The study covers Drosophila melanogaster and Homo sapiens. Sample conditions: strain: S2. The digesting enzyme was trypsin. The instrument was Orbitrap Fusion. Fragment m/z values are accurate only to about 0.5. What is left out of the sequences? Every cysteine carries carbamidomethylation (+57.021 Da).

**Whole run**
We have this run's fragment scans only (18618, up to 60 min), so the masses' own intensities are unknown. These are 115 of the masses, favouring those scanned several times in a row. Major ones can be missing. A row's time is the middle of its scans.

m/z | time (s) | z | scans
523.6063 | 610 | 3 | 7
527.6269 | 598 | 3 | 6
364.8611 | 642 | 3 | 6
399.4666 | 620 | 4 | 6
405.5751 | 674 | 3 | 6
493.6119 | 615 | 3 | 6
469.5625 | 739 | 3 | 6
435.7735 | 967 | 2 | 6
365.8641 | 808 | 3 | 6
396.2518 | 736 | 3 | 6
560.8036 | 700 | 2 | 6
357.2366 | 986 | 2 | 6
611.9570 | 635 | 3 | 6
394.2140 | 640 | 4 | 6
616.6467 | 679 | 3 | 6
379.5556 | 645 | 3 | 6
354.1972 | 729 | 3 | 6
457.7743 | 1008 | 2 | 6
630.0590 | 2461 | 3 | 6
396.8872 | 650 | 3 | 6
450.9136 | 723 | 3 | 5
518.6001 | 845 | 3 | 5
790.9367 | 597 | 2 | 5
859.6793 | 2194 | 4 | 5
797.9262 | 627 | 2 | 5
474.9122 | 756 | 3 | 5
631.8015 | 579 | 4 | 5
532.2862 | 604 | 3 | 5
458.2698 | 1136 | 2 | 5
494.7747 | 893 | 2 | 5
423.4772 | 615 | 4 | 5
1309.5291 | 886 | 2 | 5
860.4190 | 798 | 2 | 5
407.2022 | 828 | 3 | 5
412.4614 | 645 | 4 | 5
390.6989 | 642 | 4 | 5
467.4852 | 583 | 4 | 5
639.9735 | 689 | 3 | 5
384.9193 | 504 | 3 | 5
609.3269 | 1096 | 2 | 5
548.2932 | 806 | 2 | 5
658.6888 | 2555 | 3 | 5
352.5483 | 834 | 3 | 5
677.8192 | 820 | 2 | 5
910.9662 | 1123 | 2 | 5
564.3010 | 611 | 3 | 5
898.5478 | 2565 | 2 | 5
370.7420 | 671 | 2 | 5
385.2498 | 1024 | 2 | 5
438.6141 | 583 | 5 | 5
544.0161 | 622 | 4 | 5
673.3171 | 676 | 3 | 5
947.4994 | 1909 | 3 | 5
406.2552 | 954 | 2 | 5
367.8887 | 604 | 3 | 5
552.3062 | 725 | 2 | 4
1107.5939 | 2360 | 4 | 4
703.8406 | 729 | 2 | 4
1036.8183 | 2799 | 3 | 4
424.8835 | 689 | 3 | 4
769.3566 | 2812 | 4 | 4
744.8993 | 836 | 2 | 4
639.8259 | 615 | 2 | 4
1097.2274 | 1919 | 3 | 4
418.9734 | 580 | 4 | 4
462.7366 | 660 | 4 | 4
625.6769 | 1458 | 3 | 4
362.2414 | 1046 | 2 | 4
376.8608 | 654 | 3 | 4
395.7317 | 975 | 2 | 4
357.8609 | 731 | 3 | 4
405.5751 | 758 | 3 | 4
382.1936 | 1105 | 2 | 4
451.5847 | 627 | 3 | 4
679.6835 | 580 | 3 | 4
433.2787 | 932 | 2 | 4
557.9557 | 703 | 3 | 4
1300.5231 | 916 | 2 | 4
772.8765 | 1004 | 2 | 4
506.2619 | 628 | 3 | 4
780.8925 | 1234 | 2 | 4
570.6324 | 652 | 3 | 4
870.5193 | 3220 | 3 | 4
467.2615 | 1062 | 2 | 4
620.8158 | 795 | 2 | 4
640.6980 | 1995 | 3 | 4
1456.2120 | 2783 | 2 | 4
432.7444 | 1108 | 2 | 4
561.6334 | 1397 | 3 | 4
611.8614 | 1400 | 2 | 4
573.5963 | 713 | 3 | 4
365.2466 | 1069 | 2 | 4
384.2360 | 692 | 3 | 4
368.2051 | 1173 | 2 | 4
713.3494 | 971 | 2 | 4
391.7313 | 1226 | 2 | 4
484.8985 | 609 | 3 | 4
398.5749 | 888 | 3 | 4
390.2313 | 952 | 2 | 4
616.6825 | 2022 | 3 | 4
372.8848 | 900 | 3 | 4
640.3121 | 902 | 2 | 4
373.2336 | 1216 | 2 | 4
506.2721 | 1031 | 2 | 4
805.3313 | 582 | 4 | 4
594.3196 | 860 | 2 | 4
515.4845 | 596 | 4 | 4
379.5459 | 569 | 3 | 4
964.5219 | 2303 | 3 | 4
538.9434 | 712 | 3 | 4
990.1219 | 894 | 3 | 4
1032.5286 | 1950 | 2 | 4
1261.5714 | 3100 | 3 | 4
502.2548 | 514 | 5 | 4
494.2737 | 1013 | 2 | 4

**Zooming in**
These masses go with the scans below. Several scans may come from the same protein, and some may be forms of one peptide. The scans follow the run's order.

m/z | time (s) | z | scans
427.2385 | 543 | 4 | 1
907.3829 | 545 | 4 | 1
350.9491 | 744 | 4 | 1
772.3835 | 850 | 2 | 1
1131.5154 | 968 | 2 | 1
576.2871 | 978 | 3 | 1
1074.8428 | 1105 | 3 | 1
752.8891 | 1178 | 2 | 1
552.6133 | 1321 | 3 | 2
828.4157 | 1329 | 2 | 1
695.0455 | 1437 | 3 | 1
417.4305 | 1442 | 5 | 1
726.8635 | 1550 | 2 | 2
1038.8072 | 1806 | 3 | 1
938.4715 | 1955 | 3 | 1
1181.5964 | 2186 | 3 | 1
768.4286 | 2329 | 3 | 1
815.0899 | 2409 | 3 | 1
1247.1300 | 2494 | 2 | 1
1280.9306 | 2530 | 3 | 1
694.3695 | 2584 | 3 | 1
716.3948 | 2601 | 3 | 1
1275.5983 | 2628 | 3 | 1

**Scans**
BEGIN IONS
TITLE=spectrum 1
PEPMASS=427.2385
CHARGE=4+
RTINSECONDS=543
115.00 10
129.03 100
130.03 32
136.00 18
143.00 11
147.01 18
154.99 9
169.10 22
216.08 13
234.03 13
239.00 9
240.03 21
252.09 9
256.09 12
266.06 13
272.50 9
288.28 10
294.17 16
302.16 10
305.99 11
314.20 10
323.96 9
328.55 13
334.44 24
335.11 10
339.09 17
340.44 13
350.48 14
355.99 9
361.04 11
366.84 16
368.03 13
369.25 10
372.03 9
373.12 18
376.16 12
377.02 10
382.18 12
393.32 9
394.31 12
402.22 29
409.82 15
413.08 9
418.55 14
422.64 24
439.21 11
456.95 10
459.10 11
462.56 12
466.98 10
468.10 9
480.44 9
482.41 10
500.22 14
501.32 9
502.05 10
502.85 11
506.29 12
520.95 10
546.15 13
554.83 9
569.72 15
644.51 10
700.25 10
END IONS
Annotation:
mz,ion
129.03,y1-H2O or b2 2+
402.22,y4
147.01,y1
234.03,y2
546.15,y6
376.16,b3-H2O
459.10,y5
Plausible peptides:
  KQHTGLKPGVNSGPASK 99%
From: Mediator of RNA polymerase II transcription subunit 1 (MED1, Q9VP05)

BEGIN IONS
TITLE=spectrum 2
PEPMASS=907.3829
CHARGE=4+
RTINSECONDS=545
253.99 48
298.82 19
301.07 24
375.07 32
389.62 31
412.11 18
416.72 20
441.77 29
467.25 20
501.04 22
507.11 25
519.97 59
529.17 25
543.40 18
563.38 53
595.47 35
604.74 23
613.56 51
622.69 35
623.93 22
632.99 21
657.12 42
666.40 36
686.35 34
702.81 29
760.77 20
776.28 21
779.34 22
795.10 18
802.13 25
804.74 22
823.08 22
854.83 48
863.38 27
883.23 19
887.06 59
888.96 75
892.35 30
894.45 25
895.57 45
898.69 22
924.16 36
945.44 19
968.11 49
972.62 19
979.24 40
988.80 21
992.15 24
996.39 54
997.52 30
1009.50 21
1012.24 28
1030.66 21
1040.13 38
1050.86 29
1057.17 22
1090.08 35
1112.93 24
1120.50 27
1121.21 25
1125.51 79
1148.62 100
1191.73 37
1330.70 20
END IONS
Annotation:
mz,ion
1148.62,y24 2+
519.97,b4
996.39,y21 2+
968.11,y20 2+
253.99,b2
895.57,y18 2+
979.24,y9
1040.13,y22 2+
1191.73,y25 2+
924.16,y19 2+
666.40,b13 2+
622.69,b12 2+
441.77,b8 2+
632.99,y5
795.10,b7 or y25 3+
Plausible peptides:
  RPHESSTSSSSTSGCSGSGSSMSSSASSGSSDTQKEK 99%
From: Mediator of RNA polymerase II transcription subunit 1 (MED1, Q9VP05)

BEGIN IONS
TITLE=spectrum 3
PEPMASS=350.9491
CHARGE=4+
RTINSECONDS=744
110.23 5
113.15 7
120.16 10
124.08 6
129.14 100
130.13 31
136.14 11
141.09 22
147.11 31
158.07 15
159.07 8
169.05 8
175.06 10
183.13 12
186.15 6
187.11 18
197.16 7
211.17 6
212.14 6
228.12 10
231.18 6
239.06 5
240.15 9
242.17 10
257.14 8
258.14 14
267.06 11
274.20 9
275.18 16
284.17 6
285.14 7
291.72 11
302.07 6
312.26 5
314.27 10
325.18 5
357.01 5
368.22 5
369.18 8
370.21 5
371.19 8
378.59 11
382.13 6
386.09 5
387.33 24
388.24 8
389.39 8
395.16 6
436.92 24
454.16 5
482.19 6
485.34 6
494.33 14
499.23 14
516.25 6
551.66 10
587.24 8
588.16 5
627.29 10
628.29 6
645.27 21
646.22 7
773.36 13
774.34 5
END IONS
Annotation:
mz,ion
129.14,y1-H2O
147.11,y1
387.33,y6 2+
436.92,y7 2+
645.27,y5
275.18,y2
258.14,y2-NH3
494.33,y8 2+
773.36,y6
291.72,y7 3+
228.12,b2
551.66,y9 2+
388.24,y3
257.14,y2-H2O
371.19,y3-NH3
646.22,y5 isotope
516.25,y4
774.34,y6 isotope
Plausible peptides:
  LNADDVKEQIKK 99%
From: Small ribosomal subunit protein uS15 (RpS13, Q03334)

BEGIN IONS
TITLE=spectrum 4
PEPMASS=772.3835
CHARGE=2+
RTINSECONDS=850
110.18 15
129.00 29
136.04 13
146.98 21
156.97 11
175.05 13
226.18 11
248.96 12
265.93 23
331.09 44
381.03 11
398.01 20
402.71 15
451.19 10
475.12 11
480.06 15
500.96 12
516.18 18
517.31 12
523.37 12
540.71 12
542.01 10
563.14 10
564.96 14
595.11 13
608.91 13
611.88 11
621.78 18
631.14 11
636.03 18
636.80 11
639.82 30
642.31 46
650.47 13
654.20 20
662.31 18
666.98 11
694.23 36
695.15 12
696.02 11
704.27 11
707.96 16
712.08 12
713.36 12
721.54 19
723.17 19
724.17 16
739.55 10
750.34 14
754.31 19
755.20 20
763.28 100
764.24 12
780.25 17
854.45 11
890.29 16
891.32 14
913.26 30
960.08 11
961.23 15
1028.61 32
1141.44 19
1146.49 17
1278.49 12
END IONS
Annotation:
mz,ion
763.28,parent-H2O 2+
642.31,y12 2+
331.09,y3
694.23,y6
129.00,y1-H2O
146.98,y1
398.01,b3
654.20,b6
723.17,a7
1146.49,y11
707.96,y13 2+
890.29,y8
136.04,imm Y
595.11,y5
695.15,y6 isotope
Plausible peptides:
  EMHGQAPVVTYPSK 99%
From: Cleavage and polyadenylation specificity factor subunit 6 (Cpsf6, Q9VSH4)

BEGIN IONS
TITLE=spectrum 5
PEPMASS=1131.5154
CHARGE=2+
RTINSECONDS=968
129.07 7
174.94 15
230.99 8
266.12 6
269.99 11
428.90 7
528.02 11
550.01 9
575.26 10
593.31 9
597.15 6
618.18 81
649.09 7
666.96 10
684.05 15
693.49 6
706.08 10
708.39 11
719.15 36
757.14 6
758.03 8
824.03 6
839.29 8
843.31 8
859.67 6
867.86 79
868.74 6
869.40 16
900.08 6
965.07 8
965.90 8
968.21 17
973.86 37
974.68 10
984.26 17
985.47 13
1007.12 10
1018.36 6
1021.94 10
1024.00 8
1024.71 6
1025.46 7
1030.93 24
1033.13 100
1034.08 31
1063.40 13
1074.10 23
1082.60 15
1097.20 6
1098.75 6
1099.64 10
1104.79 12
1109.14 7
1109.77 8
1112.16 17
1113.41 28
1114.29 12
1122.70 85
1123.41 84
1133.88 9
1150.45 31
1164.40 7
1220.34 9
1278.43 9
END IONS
Annotation:
mz,ion
1122.70,parent-H2O 2+
1123.41,parent-NH3 2+
618.18,y5
867.86,y16 2+
973.86,y18 2+
719.15,y6
1150.45,y11
1030.93,y20 2+
984.26,b10
684.05,b8
174.94,y1
1063.40,y10
708.39,y13 2+
528.02,b6
1021.94,y20-H2O 2+
1278.43,y12
230.99,a3
839.29,y15 2+
Plausible peptides:
  NSGGPN[Deamidated]GVYHQSSGSLTPTMNR 95%
From: Cleavage and polyadenylation specificity factor subunit 6 (Cpsf6, Q9VSH4)

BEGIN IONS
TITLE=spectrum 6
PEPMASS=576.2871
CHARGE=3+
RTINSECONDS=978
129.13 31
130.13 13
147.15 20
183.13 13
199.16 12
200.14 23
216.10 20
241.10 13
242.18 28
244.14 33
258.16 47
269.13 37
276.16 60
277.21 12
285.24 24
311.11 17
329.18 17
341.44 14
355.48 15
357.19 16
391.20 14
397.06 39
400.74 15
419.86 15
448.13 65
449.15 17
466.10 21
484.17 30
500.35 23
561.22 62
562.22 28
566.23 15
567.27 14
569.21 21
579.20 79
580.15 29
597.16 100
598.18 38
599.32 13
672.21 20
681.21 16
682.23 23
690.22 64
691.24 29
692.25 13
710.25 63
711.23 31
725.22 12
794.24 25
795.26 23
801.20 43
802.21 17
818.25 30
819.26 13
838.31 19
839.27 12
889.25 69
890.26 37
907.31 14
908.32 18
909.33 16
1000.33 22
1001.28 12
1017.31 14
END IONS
Annotation:
mz,ion
597.16,b5
579.20,b5-H2O
889.25,y8
448.13,y4
690.22,y6
710.25,b6
561.22,y5
276.16,y2
397.06,b3
598.18,b5 isotope
269.13,b2
890.26,y8 isotope
711.23,b6 isotope
818.25,y7
484.17,b4
691.24,y6 isotope
562.22,y5 isotope
682.23,a6
1000.33,y9-NH3
569.21,a5
466.10,b4-H2O
672.21,y6-H2O
147.15,y1
838.31,b7
449.15,y4 isotope
419.86,b7 2+
566.23,y10 2+
400.74,y7-H2O 2+
1017.31,y9
391.20,y3
241.10,a2
819.26,y7 isotope
839.27,b7 isotope
199.16,b3 2+
1001.28,y9-NH3 isotope
Plausible peptides:
  MHQSLIQAQELGDEK 99%
From: Inhibitor of growth protein (Dmel\CG7379, Q9VEF5)

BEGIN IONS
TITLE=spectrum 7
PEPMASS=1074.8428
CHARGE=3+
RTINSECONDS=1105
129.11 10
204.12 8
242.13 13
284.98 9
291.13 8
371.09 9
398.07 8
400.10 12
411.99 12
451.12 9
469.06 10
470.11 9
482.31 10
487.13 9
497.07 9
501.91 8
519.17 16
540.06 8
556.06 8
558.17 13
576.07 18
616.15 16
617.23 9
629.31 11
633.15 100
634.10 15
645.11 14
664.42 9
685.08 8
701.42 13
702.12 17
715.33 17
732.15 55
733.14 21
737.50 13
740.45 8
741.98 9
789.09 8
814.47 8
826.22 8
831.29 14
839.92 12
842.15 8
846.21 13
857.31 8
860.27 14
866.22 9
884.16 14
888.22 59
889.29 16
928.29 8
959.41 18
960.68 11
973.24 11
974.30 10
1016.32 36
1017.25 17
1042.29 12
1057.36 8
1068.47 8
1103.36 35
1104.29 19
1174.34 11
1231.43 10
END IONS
Annotation:
mz,ion
633.15,y7
888.22,y10 or y23 2+
732.15,y8
1016.32,y12
1103.36,y13
733.14,y8 isotope
1104.29,y13 isotope
959.41,y11
576.07,y6
702.12,b8
1017.25,y12 isotope
616.15,y15 2+ or y7-NH3
519.17,y5
634.10,y7 isotope
831.29,y9
645.11,b7
558.17,b6 or y6-H2O
839.92,b20 2+
1042.29,b12-H2O
400.10,b4
973.24,b11
1174.34,y14
469.06,b5-H2O
1231.43,y15
866.22,b21-H2O 2+
487.13,b5
291.13,y3
789.09,b9
540.06,b6-H2O
Plausible peptides:
  ASLQSASGSLASGSAATSSGAAGGGGASGAGVVGGNNSGK 99%
From: Inhibitor of growth protein (Dmel\CG7379, Q9VEF5)

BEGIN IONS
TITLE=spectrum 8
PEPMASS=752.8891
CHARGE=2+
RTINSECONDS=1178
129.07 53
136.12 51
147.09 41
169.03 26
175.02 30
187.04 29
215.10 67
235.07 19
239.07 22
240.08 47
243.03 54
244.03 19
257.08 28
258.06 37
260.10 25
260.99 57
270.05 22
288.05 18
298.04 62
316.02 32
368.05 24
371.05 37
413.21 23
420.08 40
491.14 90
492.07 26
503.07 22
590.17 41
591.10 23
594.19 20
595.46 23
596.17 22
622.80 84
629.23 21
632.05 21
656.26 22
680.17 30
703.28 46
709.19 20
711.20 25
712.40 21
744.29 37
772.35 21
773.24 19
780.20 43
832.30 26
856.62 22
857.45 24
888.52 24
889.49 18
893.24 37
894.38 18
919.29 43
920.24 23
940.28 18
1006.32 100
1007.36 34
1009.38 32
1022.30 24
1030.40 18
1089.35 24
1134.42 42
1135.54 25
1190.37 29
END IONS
Annotation:
mz,ion
1006.32,y9
491.14,y4
215.10,a2
243.03,b2
129.07,y1-H2O
703.28,y6
919.29,y8
1134.42,y10
147.09,y1
590.17,y5
420.08,y3
371.05,b3
1007.36,y9 isotope
492.07,y4 isotope
832.30,y7
1135.54,y10 isotope
260.10,y2
920.24,y8 isotope
656.26,b6-NH3
Plausible peptides:
  IEQQSSELVACLK 99%
From: Mediator of RNA polymerase II transcription subunit 1 (MED1, Q9VP05)

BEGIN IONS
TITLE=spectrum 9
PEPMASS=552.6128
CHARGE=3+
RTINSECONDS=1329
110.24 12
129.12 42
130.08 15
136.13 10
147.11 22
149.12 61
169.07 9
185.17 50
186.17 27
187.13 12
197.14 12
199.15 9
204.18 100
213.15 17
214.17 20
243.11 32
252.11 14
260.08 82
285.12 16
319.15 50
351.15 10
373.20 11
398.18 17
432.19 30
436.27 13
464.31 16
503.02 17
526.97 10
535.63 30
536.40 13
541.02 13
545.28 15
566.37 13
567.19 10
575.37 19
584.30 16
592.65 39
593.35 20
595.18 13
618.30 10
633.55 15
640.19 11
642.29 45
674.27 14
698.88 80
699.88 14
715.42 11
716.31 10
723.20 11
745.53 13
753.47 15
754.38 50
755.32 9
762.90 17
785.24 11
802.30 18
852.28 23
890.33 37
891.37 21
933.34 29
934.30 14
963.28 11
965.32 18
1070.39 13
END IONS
Annotation:
mz,ion
204.18,y2
260.08,b2
698.88,y12 2+
319.15,y3
642.29,y11 2+
129.12,y1-H2O
592.65,y10 2+
535.63,y9 2+
432.19,y4
933.34,y8
147.11,y1
802.30,y7
762.90,y13 2+
545.28,y5
674.27,y6
934.30,y8 isotope
1070.39,y9
373.20,b3
Plausible peptides:
  MQIVNHMQEIIDGK 99%
From: Inhibitor of growth protein (Dmel\CG7379, Q9VEF5)

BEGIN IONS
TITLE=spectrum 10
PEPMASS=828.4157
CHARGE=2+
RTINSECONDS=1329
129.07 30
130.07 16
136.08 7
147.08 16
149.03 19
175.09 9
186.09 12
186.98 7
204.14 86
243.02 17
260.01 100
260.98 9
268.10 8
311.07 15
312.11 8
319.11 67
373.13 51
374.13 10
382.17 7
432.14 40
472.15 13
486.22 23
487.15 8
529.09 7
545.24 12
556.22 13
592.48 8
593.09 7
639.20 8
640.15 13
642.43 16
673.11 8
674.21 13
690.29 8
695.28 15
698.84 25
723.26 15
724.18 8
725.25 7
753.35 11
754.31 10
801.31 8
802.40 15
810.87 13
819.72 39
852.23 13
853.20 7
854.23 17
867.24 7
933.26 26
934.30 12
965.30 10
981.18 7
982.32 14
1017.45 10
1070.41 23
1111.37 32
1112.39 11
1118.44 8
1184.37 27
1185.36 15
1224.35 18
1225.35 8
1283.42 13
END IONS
Same neutral mass as scan 9, at another charge and at about the same time. Shared peaks include that scan's y5, y6, y7, y8, y9, y10 2+, y11 2+ and y12 2+.
Annotation:
mz,ion
260.01,b2
204.14,y2
319.11,y3
373.13,b3
432.14,y4
819.72,parent-H2O 2+
1111.37,b9
129.07,y1-H2O
1184.37,y10
933.26,y8
698.84,y12 2+
1070.41,y9
1224.35,b10
854.23,b7
243.02,b2-NH3
147.08,y1
642.43,y11 2+
695.28,a6
802.40,y7
723.26,b6
1185.36,y10 isotope
982.32,b8
1283.42,y11
674.21,y6
472.15,b4
556.22,b9 2+
934.30,y8 isotope
545.24,y5
186.09,y2-H2O
1112.39,b9 isotope
374.13,b3 isotope
965.30,b8-NH3
724.18,b6 isotope
1225.35,b10 isotope
593.09,y10 2+
Plausible peptides:
  MQIVNHMQEIIDGK 99%
From: Inhibitor of growth protein (Dmel\CG7379, Q9VEF5)

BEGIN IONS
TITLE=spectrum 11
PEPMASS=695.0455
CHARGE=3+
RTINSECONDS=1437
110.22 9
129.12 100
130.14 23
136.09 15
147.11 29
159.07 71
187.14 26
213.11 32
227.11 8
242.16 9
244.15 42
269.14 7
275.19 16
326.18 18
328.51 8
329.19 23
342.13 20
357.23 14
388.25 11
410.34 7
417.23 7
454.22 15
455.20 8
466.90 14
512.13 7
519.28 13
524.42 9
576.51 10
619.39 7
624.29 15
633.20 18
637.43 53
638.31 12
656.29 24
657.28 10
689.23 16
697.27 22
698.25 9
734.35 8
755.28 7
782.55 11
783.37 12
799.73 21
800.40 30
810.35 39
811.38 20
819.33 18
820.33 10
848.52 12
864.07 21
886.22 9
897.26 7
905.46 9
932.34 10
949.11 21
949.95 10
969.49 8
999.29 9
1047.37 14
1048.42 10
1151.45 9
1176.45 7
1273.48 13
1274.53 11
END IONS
Annotation:
mz,ion
129.12,y1-H2O
159.07,a2
637.43,y10 2+
244.15,b3
810.35,b8
800.40,y13 2+
147.11,y1
187.14,b2
656.29,y5
329.19,a4 or y5 2+
697.27,b7
949.11,y16 2+
864.07,y14 2+
811.38,b8 isotope
633.20,y16 3+ or b12 2+
819.33,y6
689.23,parent-H2O 3+
275.19,y2
454.22,b9 2+
136.09,imm Y
466.90,y7 2+
357.23,b4
1047.37,y8
1273.48,y10
519.28,y4
848.52,b15 2+
783.37,b14 2+
1274.53,y10 isotope
388.25,y3
932.34,y7
657.28,y5 isotope
820.33,y6 isotope
1048.42,y8 isotope
576.51,b11 2+ or y14 3+
524.42,y8 2+
905.46,b16 2+
698.25,b7 isotope
110.22,imm H
1151.45,b11
969.49,b17 2+
227.11,b3-NH3
410.34,y6 2+
1176.45,y9
Plausible peptides:
  SVGLKPDIPEDLYHMIKK 99%
From: Small ribosomal subunit protein uS15 (RpS13, Q03334)

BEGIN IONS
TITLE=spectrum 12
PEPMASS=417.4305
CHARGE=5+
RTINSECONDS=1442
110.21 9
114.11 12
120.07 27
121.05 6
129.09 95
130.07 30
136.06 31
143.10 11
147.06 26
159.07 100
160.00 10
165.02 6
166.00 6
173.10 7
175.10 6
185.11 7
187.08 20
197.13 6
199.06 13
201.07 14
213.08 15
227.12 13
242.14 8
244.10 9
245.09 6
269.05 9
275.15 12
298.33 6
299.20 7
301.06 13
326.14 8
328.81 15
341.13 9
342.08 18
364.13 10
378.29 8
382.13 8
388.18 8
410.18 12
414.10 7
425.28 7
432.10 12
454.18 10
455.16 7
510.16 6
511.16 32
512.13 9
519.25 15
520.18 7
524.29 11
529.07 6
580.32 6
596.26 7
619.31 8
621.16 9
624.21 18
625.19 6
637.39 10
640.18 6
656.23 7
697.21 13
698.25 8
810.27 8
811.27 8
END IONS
Same neutral mass as scan 11, in a different charge state and at about the same time. Recurring here: that scan's b9 2+, y1, y2, y3, y4, y6 2+, y8 2+ and y10 2+.
Annotation:
mz,ion
159.07,a2
129.09,y1-H2O
136.06,imm Y
147.06,y1
187.08,b2
519.25,y4
328.81,y5 2+
697.21,b7
275.15,y2
410.18,y6 2+
524.29,y8 2+
454.18,b9 2+
637.39,y10 2+
244.10,b3
698.25,b7 isotope
388.18,y3
520.18,y4 isotope
Plausible peptides:
  SVGLKPDIPEDLYHMIKK 99%
From: Small ribosomal subunit protein uS15 (RpS13, Q03334)

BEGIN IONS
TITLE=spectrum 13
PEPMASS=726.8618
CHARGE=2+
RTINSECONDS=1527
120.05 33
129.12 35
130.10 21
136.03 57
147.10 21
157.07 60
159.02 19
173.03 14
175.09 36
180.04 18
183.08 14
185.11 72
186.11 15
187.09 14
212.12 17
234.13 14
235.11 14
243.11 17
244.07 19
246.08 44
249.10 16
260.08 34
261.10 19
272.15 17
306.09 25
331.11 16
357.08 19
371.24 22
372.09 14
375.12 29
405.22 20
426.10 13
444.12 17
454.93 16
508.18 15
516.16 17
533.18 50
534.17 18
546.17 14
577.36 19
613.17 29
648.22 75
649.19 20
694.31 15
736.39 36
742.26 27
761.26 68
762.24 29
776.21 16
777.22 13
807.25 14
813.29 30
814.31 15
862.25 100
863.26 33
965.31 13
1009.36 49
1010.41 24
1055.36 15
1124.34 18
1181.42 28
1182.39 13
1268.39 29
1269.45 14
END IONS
Annotation:
mz,ion
862.25,y7
648.22,y5
185.11,b2
761.26,y6
157.07,a2
533.18,y4
1009.36,y8
175.09,y1
863.26,y7 isotope
120.05,imm F
762.24,y6 isotope
1268.39,y11
1181.42,y10
306.09,y2
1010.41,y8 isotope
405.22,y3
649.19,y5 isotope
244.07,a3
1124.34,y9
534.17,y4 isotope
272.15,b3
516.16,y4-NH3
444.12,b5
1269.45,y11 isotope
1182.39,y10 isotope
426.10,b5-H2O
Plausible peptides:
  LASGDFTIDQVMR 99%
From: Mediator of RNA polymerase II transcription subunit 1 (MED1, Q9VP05)

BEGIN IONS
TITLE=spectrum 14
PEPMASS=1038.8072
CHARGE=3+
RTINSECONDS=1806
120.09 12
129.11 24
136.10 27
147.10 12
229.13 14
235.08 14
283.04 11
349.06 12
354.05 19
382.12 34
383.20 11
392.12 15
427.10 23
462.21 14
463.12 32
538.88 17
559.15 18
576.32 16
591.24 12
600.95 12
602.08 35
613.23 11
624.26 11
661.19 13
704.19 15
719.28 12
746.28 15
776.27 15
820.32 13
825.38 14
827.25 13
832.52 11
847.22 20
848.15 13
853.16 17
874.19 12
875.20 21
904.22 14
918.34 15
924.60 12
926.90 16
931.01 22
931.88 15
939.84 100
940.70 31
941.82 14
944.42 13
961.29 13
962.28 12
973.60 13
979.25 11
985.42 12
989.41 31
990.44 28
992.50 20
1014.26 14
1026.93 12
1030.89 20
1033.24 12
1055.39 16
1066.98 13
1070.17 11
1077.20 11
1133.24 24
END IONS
Annotation:
mz,ion
939.84,y20 2+
602.08,y5
463.12,b4
989.41,y21 2+
136.10,imm Y
1133.24,y12
847.22,y8
853.16,b8
576.32,b5
392.12,b3
904.22,y9
229.13,b2
848.15,y8 isotope
961.29,y10
Plausible peptides:
  DLYALGGYAGGVVPGSNAMTSGN[Deamidated]GGGSTPNSER 80%
  DLYALGGYAGGVVPGSN[Deamidated]AMTSGNGGGSTPNSER 10%
The fragments leave the site open.
From: Inhibitor of growth protein (Dmel\CG7379, Q9VEF5)

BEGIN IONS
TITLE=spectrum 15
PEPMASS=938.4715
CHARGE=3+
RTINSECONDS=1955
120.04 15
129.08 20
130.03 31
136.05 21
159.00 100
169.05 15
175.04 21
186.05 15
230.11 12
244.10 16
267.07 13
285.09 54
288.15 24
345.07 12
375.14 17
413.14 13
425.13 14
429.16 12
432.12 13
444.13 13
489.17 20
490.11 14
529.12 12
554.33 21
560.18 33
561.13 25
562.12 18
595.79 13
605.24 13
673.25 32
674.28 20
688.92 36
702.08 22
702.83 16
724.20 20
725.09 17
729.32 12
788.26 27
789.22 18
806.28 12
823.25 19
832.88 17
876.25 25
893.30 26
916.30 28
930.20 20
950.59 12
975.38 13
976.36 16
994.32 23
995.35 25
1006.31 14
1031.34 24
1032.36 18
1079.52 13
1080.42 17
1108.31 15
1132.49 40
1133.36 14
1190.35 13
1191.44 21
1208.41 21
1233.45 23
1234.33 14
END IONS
Annotation:
mz,ion
159.00,imm W
1132.49,y10
688.92,b11-H2O 2+
560.18,y5
673.25,y6
916.30,y8
788.26,y7
288.15,y2
1031.34,y9
1233.45,y11
994.32,b8
136.05,imm Y
175.04,y1
554.33,b9 2+
1191.44,b10-NH3
1208.41,b10
489.17,y4
724.20,b5
823.25,b6
1032.36,y9 isotope
375.14,y3
976.36,b8-H2O
1133.36,y10 isotope
1234.33,y11 isotope
806.28,b6-NH3
Plausible peptides:
  RYQLYVGNLTWWTTDQDIANSLR 99%
From: Cleavage and polyadenylation specificity factor subunit 6 (Cpsf6, Q9VSH4)

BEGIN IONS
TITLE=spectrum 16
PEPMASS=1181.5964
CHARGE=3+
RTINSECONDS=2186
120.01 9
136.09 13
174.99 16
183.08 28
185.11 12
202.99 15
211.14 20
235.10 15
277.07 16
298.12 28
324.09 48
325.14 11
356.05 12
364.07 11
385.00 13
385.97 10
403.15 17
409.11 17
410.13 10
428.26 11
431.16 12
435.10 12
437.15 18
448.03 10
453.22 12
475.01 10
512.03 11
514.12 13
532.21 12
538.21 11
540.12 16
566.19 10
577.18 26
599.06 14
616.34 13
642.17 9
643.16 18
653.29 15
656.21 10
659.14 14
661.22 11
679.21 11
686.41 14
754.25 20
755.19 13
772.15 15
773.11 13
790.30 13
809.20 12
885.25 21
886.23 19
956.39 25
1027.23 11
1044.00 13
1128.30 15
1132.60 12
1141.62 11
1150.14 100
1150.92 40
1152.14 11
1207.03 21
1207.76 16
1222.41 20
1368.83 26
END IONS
Annotation:
mz,ion
1150.14,y21 2+
298.12,b3-H2O
956.39,y8
1207.03,y22 2+
885.25,y7
754.25,y6
403.15,b4
409.11,y3-NH3
540.12,y4
174.99,y1
653.29,y5
1128.30,y10
202.99,b2
686.41,y12 2+
514.12,y9 2+
790.30,b7-H2O
755.19,y6 isotope
385.00,b4-H2O
1044.00,y19 2+
532.21,b5-H2O
661.22,b6-H2O
679.21,b6
120.01,imm F
Plausible peptides:
  TTLSFEEPILLPDSSSIELVNETAAMTINNHR 90%
From: Polycomb protein PHO (pho, Q8ST83)

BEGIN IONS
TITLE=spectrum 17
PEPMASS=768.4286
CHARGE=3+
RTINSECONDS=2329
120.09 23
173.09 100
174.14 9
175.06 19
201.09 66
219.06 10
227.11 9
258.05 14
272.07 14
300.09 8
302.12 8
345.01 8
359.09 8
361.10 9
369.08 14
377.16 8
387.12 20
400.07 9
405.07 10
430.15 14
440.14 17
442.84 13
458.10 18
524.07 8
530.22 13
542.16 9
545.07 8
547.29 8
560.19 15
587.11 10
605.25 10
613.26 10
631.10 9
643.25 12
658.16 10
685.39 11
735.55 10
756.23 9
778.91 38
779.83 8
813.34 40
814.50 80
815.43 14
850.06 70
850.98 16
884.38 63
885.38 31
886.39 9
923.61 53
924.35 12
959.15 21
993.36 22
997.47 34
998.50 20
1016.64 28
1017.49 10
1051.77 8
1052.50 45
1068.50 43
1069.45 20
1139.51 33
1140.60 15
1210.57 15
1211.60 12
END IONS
Annotation:
mz,ion
173.09,a2
814.50,y17 2+
850.06,y18 2+
201.09,b2
884.38,y8
923.61,y19 2+
1052.50,y22 2+
1068.50,y10
813.34,y7
778.91,y16 2+
997.47,y9
1139.51,y11
885.38,y8 isotope
1016.64,y21 2+
959.15,y20 2+
387.12,b4
1069.45,y10 isotope
998.50,y9 isotope
175.06,y1
458.10,b5
440.14,b5-H2O
1210.57,y12
1140.60,y11 isotope
369.08,b4-H2O
272.07,b3
442.84,y8 2+
530.22,y4
643.25,y5
1211.60,y12 isotope
587.11,b6-H2O
735.55,y15 2+
658.16,b7-H2O
756.23,y6
547.29,b12 2+
Plausible peptides:
  SLADAFAASTSAAAAIAGLINLKR 99%
From: Mediator of RNA polymerase II transcription subunit 1 (MED1, Q9VP05)

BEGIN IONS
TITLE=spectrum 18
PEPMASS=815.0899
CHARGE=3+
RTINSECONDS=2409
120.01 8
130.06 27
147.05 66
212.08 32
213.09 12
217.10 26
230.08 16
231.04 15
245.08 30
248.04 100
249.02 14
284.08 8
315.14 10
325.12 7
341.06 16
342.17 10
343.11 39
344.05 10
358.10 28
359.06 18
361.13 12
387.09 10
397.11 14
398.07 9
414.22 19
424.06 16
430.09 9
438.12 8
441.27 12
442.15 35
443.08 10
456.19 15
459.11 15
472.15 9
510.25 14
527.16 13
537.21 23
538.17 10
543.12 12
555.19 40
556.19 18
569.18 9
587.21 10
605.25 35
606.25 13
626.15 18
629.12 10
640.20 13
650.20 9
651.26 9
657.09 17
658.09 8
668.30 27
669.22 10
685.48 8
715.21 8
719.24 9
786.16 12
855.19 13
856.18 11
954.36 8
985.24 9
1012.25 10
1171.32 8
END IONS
Annotation:
mz,ion
248.04,y2
147.05,y1
555.19,b6
343.11,b4
605.25,y5
442.15,b5
212.08,b3-H2O
668.30,b7
537.21,b6-H2O
414.22,a5
556.19,b6 isotope
230.08,b3
606.25,y5 isotope
361.13,y3
315.14,a4
538.17,b6-H2O isotope
587.21,y5-H2O
669.22,b7 isotope
443.08,b5 isotope
719.24,y6
120.01,imm F
325.12,b4-H2O
Plausible peptides:
  GTALVLICPQDGVESIANPFITQ 90%
From: U6 snRNA-associated Sm-like protein LSm7 (Q1EC09)

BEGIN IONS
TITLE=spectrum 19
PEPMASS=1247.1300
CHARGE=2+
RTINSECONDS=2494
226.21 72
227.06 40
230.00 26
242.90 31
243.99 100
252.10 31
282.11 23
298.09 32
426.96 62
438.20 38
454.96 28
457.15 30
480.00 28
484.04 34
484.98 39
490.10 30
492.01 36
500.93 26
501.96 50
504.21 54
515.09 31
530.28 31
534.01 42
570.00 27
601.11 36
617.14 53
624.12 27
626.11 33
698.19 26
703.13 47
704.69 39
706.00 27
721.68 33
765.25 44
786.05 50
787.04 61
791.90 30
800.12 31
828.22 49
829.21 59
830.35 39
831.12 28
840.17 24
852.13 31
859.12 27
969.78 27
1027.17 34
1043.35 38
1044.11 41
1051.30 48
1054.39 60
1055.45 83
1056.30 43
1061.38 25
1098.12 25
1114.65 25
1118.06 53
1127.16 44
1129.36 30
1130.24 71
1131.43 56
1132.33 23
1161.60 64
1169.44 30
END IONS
Annotation:
mz,ion
1054.39,y9
829.21,y7
504.21,y4
617.14,y5
703.13,b7
830.35,y7 isotope
484.04,b5-NH3
570.00,b6-H2O
500.93,b5
Plausible peptides:
  EGSNISDTFDIFLPQPDLPFLK 90%
From: E3 ubiquitin-protein ligase msl-2 (msl-2, P50534)

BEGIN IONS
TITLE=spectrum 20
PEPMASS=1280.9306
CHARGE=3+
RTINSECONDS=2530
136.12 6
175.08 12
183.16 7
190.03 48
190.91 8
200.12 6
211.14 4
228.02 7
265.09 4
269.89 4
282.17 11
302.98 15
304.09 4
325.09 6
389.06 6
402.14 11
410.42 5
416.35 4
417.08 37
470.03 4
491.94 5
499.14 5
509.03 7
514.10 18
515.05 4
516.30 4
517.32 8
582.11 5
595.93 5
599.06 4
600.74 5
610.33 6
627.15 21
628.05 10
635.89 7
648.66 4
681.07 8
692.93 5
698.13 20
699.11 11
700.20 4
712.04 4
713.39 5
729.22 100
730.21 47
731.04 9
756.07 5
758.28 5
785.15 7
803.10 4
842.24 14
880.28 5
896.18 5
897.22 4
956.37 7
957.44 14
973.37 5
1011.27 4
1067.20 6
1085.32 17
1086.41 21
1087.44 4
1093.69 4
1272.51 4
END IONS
Annotation:
mz,ion
729.22,y6
190.03,b1
730.21,y6 isotope
417.08,b3
627.15,b5
698.13,b6
514.10,b4
1085.32,y9
302.98,y2 or b2
842.24,y7
175.08,y1
699.11,b6 isotope
402.14,y3
628.05,b5 isotope
517.32,y4
956.37,y8
785.15,b7
389.06,a3
136.12,imm Y
499.14,y4-H2O
515.05,b4 isotope
Plausible peptides:
  [Acetyl]-M[Oxidation]INPIASESEAINSATYVDNYIDSVENLPDDVQR 90%
From: Inhibitor of growth protein (Dmel\CG7379, Q9VEF5)

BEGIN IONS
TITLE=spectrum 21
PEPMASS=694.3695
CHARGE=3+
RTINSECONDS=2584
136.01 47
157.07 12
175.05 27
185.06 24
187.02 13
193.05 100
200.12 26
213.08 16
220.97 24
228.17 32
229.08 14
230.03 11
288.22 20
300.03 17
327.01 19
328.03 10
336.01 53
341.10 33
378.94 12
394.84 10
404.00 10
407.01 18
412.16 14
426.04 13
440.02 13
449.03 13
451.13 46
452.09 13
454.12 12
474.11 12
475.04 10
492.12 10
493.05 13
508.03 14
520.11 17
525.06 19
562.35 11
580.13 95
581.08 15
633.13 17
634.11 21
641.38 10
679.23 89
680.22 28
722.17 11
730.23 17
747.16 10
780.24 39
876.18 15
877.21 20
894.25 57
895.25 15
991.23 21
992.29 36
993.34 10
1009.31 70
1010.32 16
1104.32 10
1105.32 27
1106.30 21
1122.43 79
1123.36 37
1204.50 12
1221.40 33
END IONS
Annotation:
mz,ion
193.05,a2
580.13,y4
679.23,y5
1122.43,y9
1009.31,y8
894.25,y7
336.01,b3
136.01,imm Y
451.13,y3
780.24,y6
1123.36,y9 isotope
992.29,y8-NH3
1221.40,y10
680.22,y5 isotope
175.05,y1
220.97,b2
407.01,b4
520.11,b5
633.13,b6
730.23,b7-NH3
1010.32,y8 isotope
895.25,y7 isotope
581.08,y4 isotope
452.09,y3 isotope
1204.50,y10-NH3
747.16,b7
993.34,y8-NH3 isotope
492.12,a5
Plausible peptides:
  GYDALLNLVLDNTVEYLR 99%
From: U6 snRNA-associated Sm-like protein LSm7 (Q1EC09)

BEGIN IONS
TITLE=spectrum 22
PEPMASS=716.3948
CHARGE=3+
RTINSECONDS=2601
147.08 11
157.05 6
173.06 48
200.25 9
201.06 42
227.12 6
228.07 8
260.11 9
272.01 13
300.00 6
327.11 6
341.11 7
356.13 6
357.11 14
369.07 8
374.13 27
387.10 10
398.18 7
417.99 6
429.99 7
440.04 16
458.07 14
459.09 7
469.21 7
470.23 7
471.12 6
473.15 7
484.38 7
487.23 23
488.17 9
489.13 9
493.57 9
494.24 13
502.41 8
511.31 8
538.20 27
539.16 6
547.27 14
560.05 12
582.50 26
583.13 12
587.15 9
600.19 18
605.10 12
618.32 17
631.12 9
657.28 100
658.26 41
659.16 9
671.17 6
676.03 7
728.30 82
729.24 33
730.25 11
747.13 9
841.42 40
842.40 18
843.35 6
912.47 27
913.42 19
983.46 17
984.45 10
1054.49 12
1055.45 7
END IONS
Relative to scan 17, the neutral mass is about 156.10 Da lighter. Recurring here: scan 17's b2, b3, b4, b5 and b12 2+. Moved by the same mass: that scan's y4 to 374.13 (y3 here), y5 to 487.23 (y4 here), y6 to 600.19 (y5 here), y7 to 657.28 (y6 here), y8 to 728.30 (y7 here).
Annotation:
mz,ion
657.28,y6
728.30,y7
173.06,a2
201.06,b2
658.26,y6 isotope
841.42,y8
729.24,y7 isotope
912.47,y9
374.13,y3
538.20,b12-H2O 2+
582.50,b13 2+
487.23,y4
913.42,y9 isotope
842.40,y8 isotope
600.19,y5
983.46,y10
618.32,b14 2+
440.04,b5-H2O
547.27,b12 2+
458.07,b5
357.11,y3-NH3
272.01,b3
605.10,b6
1054.49,y11
147.08,y1
984.45,y10 isotope
387.10,b4
488.17,y4 isotope
260.11,y2
747.13,b8
587.15,b6-H2O
369.07,b4-H2O
469.21,y4-H2O
1055.45,y11 isotope
356.13,y3-H2O
Plausible peptides:
  SLADAFAASTSAAAAIAGLINLK 99%
From: Mediator of RNA polymerase II transcription subunit 1 (MED1, Q9VP05)

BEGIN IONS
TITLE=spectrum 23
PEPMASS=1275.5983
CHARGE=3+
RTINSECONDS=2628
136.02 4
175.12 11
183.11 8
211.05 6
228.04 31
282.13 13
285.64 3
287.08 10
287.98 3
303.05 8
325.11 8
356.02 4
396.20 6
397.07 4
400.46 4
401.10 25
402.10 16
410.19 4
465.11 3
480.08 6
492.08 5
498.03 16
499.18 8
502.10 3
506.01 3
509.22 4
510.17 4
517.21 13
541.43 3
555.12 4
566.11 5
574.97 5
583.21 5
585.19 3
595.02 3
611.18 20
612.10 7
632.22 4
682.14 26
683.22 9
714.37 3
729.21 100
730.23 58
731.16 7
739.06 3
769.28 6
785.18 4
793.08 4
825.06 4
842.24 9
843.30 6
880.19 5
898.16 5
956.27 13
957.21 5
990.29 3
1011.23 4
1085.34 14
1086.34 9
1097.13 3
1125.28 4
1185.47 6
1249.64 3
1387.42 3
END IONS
Relative to scan 20, this peptide measures about 16.00 Da lighter. The peaks in common include scan 20's y1, y4, y6, y7, y8 and y9. Moved by the same mass: scan 20's b3 to 401.10, b4 to 498.03, b5 to 611.18, b6 to 682.14, b7 to 769.28.
Annotation:
mz,ion
729.21,y6
730.23,y6 isotope
682.14,b6
401.10,b3
611.18,b5
498.03,b4
1085.34,y9
517.21,y4
956.27,y8
175.12,y1
287.08,b2
842.24,y7
1086.34,y9 isotope
683.22,b6 isotope
303.05,y2
612.10,b5 isotope
843.30,y7 isotope
480.08,b4-H2O
1185.47,b11
769.28,b7
898.16,b8
957.21,y8 isotope
632.22,y5
136.02,imm Y
Plausible peptides:
  [Acetyl]-MINPIASESEAINSATYVDNYIDSVENLPDDVQR 99%
From: Inhibitor of growth protein (Dmel\CG7379, Q9VEF5)

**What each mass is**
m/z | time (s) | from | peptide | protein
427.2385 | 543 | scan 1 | KQHTGLKPGVNSGPASK | MED1
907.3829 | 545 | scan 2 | RPHESSTSSSSTSGCSGSGSSMSSSASSGSSDTQKEK | MED1
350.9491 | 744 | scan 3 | LNADDVKEQIKK | RpS13
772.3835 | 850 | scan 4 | EMHGQAPVVTYPSK | Cpsf6
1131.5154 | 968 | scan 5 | NSGGPN[Deamidated]GVYHQSSGSLTPTMNR | Cpsf6
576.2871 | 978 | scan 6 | MHQSLIQAQELGDEK | Inhibitor of growth protein (Q9VEF5)
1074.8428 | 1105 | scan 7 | ASLQSASGSLASGSAATSSGAAGGGGASGAGVVGGNNSGK | Inhibitor of growth protein (Q9VEF5)
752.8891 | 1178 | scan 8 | IEQQSSELVACLK | MED1
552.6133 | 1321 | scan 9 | MQIVNHMQEIIDGK | Inhibitor of growth protein (Q9VEF5)
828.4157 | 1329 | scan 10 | MQIVNHMQEIIDGK | Inhibitor of growth protein (Q9VEF5)
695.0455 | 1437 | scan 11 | SVGLKPDIPEDLYHMIKK | RpS13
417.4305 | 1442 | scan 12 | SVGLKPDIPEDLYHMIKK | RpS13
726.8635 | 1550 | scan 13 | LASGDFTIDQVMR | MED1
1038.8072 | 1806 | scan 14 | DLYALGGYAGGVVPGSNAMTSGN[Deamidated]GGGSTPNSER (site uncertain) | Inhibitor of growth protein (Q9VEF5)
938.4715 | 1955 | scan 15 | RYQLYVGNLTWWTTDQDIANSLR | Cpsf6
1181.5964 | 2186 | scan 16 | TTLSFEEPILLPDSSSIELVNETAAMTINNHR | pho
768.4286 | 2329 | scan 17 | SLADAFAASTSAAAAIAGLINLKR | MED1
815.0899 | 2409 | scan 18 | GTALVLICPQDGVESIANPFITQ | U6 snRNA-associated Sm-like protein LSm7 (Q1EC09)
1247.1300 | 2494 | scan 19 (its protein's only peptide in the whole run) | EGSNISDTFDIFLPQPDLPFLK | msl-2 (rests on one peptide)
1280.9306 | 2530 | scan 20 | [Acetyl]-M[Oxidation]INPIASESEAINSATYVDNYIDSVENLPDDVQR | Inhibitor of growth protein (Q9VEF5)
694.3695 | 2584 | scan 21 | GYDALLNLVLDNTVEYLR | U6 snRNA-associated Sm-like protein LSm7 (Q1EC09)
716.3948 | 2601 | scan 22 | SLADAFAASTSAAAAIAGLINLK | MED1
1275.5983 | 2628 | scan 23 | [Acetyl]-MINPIASESEAINSATYVDNYIDSVENLPDDVQR | Inhibitor of growth protein (Q9VEF5)

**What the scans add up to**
- Scans 1, 2, 8, 13, 17 and 22: 6 peptides of Mediator of RNA polymerase II transcription subunit 1 (MED1, Q9VP05). These scans cover residues 144-156, 251-263, 592-615, 752-788 and 1227-1243 of its 1475 residues.
- Scans 3, 11 and 12: 2 peptides of Small ribosomal subunit protein uS15 (RpS13, Q03334). These scans cover residues 28-39 and 77-94 of its 151 residues.
- Scans 4, 5 and 15: 3 peptides of Cleavage and polyadenylation specificity factor subunit 6 (Cpsf6, Q9VSH4). These scans cover residues 70-114 and 160-173 of its 652 residues.
- Scans 6, 7, 9, 10, 14, 20 and 23: 5 peptides of Inhibitor of growth protein (Dmel\CG7379, Q9VEF5). These scans cover residues 1-34, 79-107, 169-201 and 286-325 of its 433 residues.
- Scans 18 and 21: 2 peptides of U6 snRNA-associated Sm-like protein LSm7 (Q1EC09). These scans cover residues 225-242 and 265-287 of its 287 residues.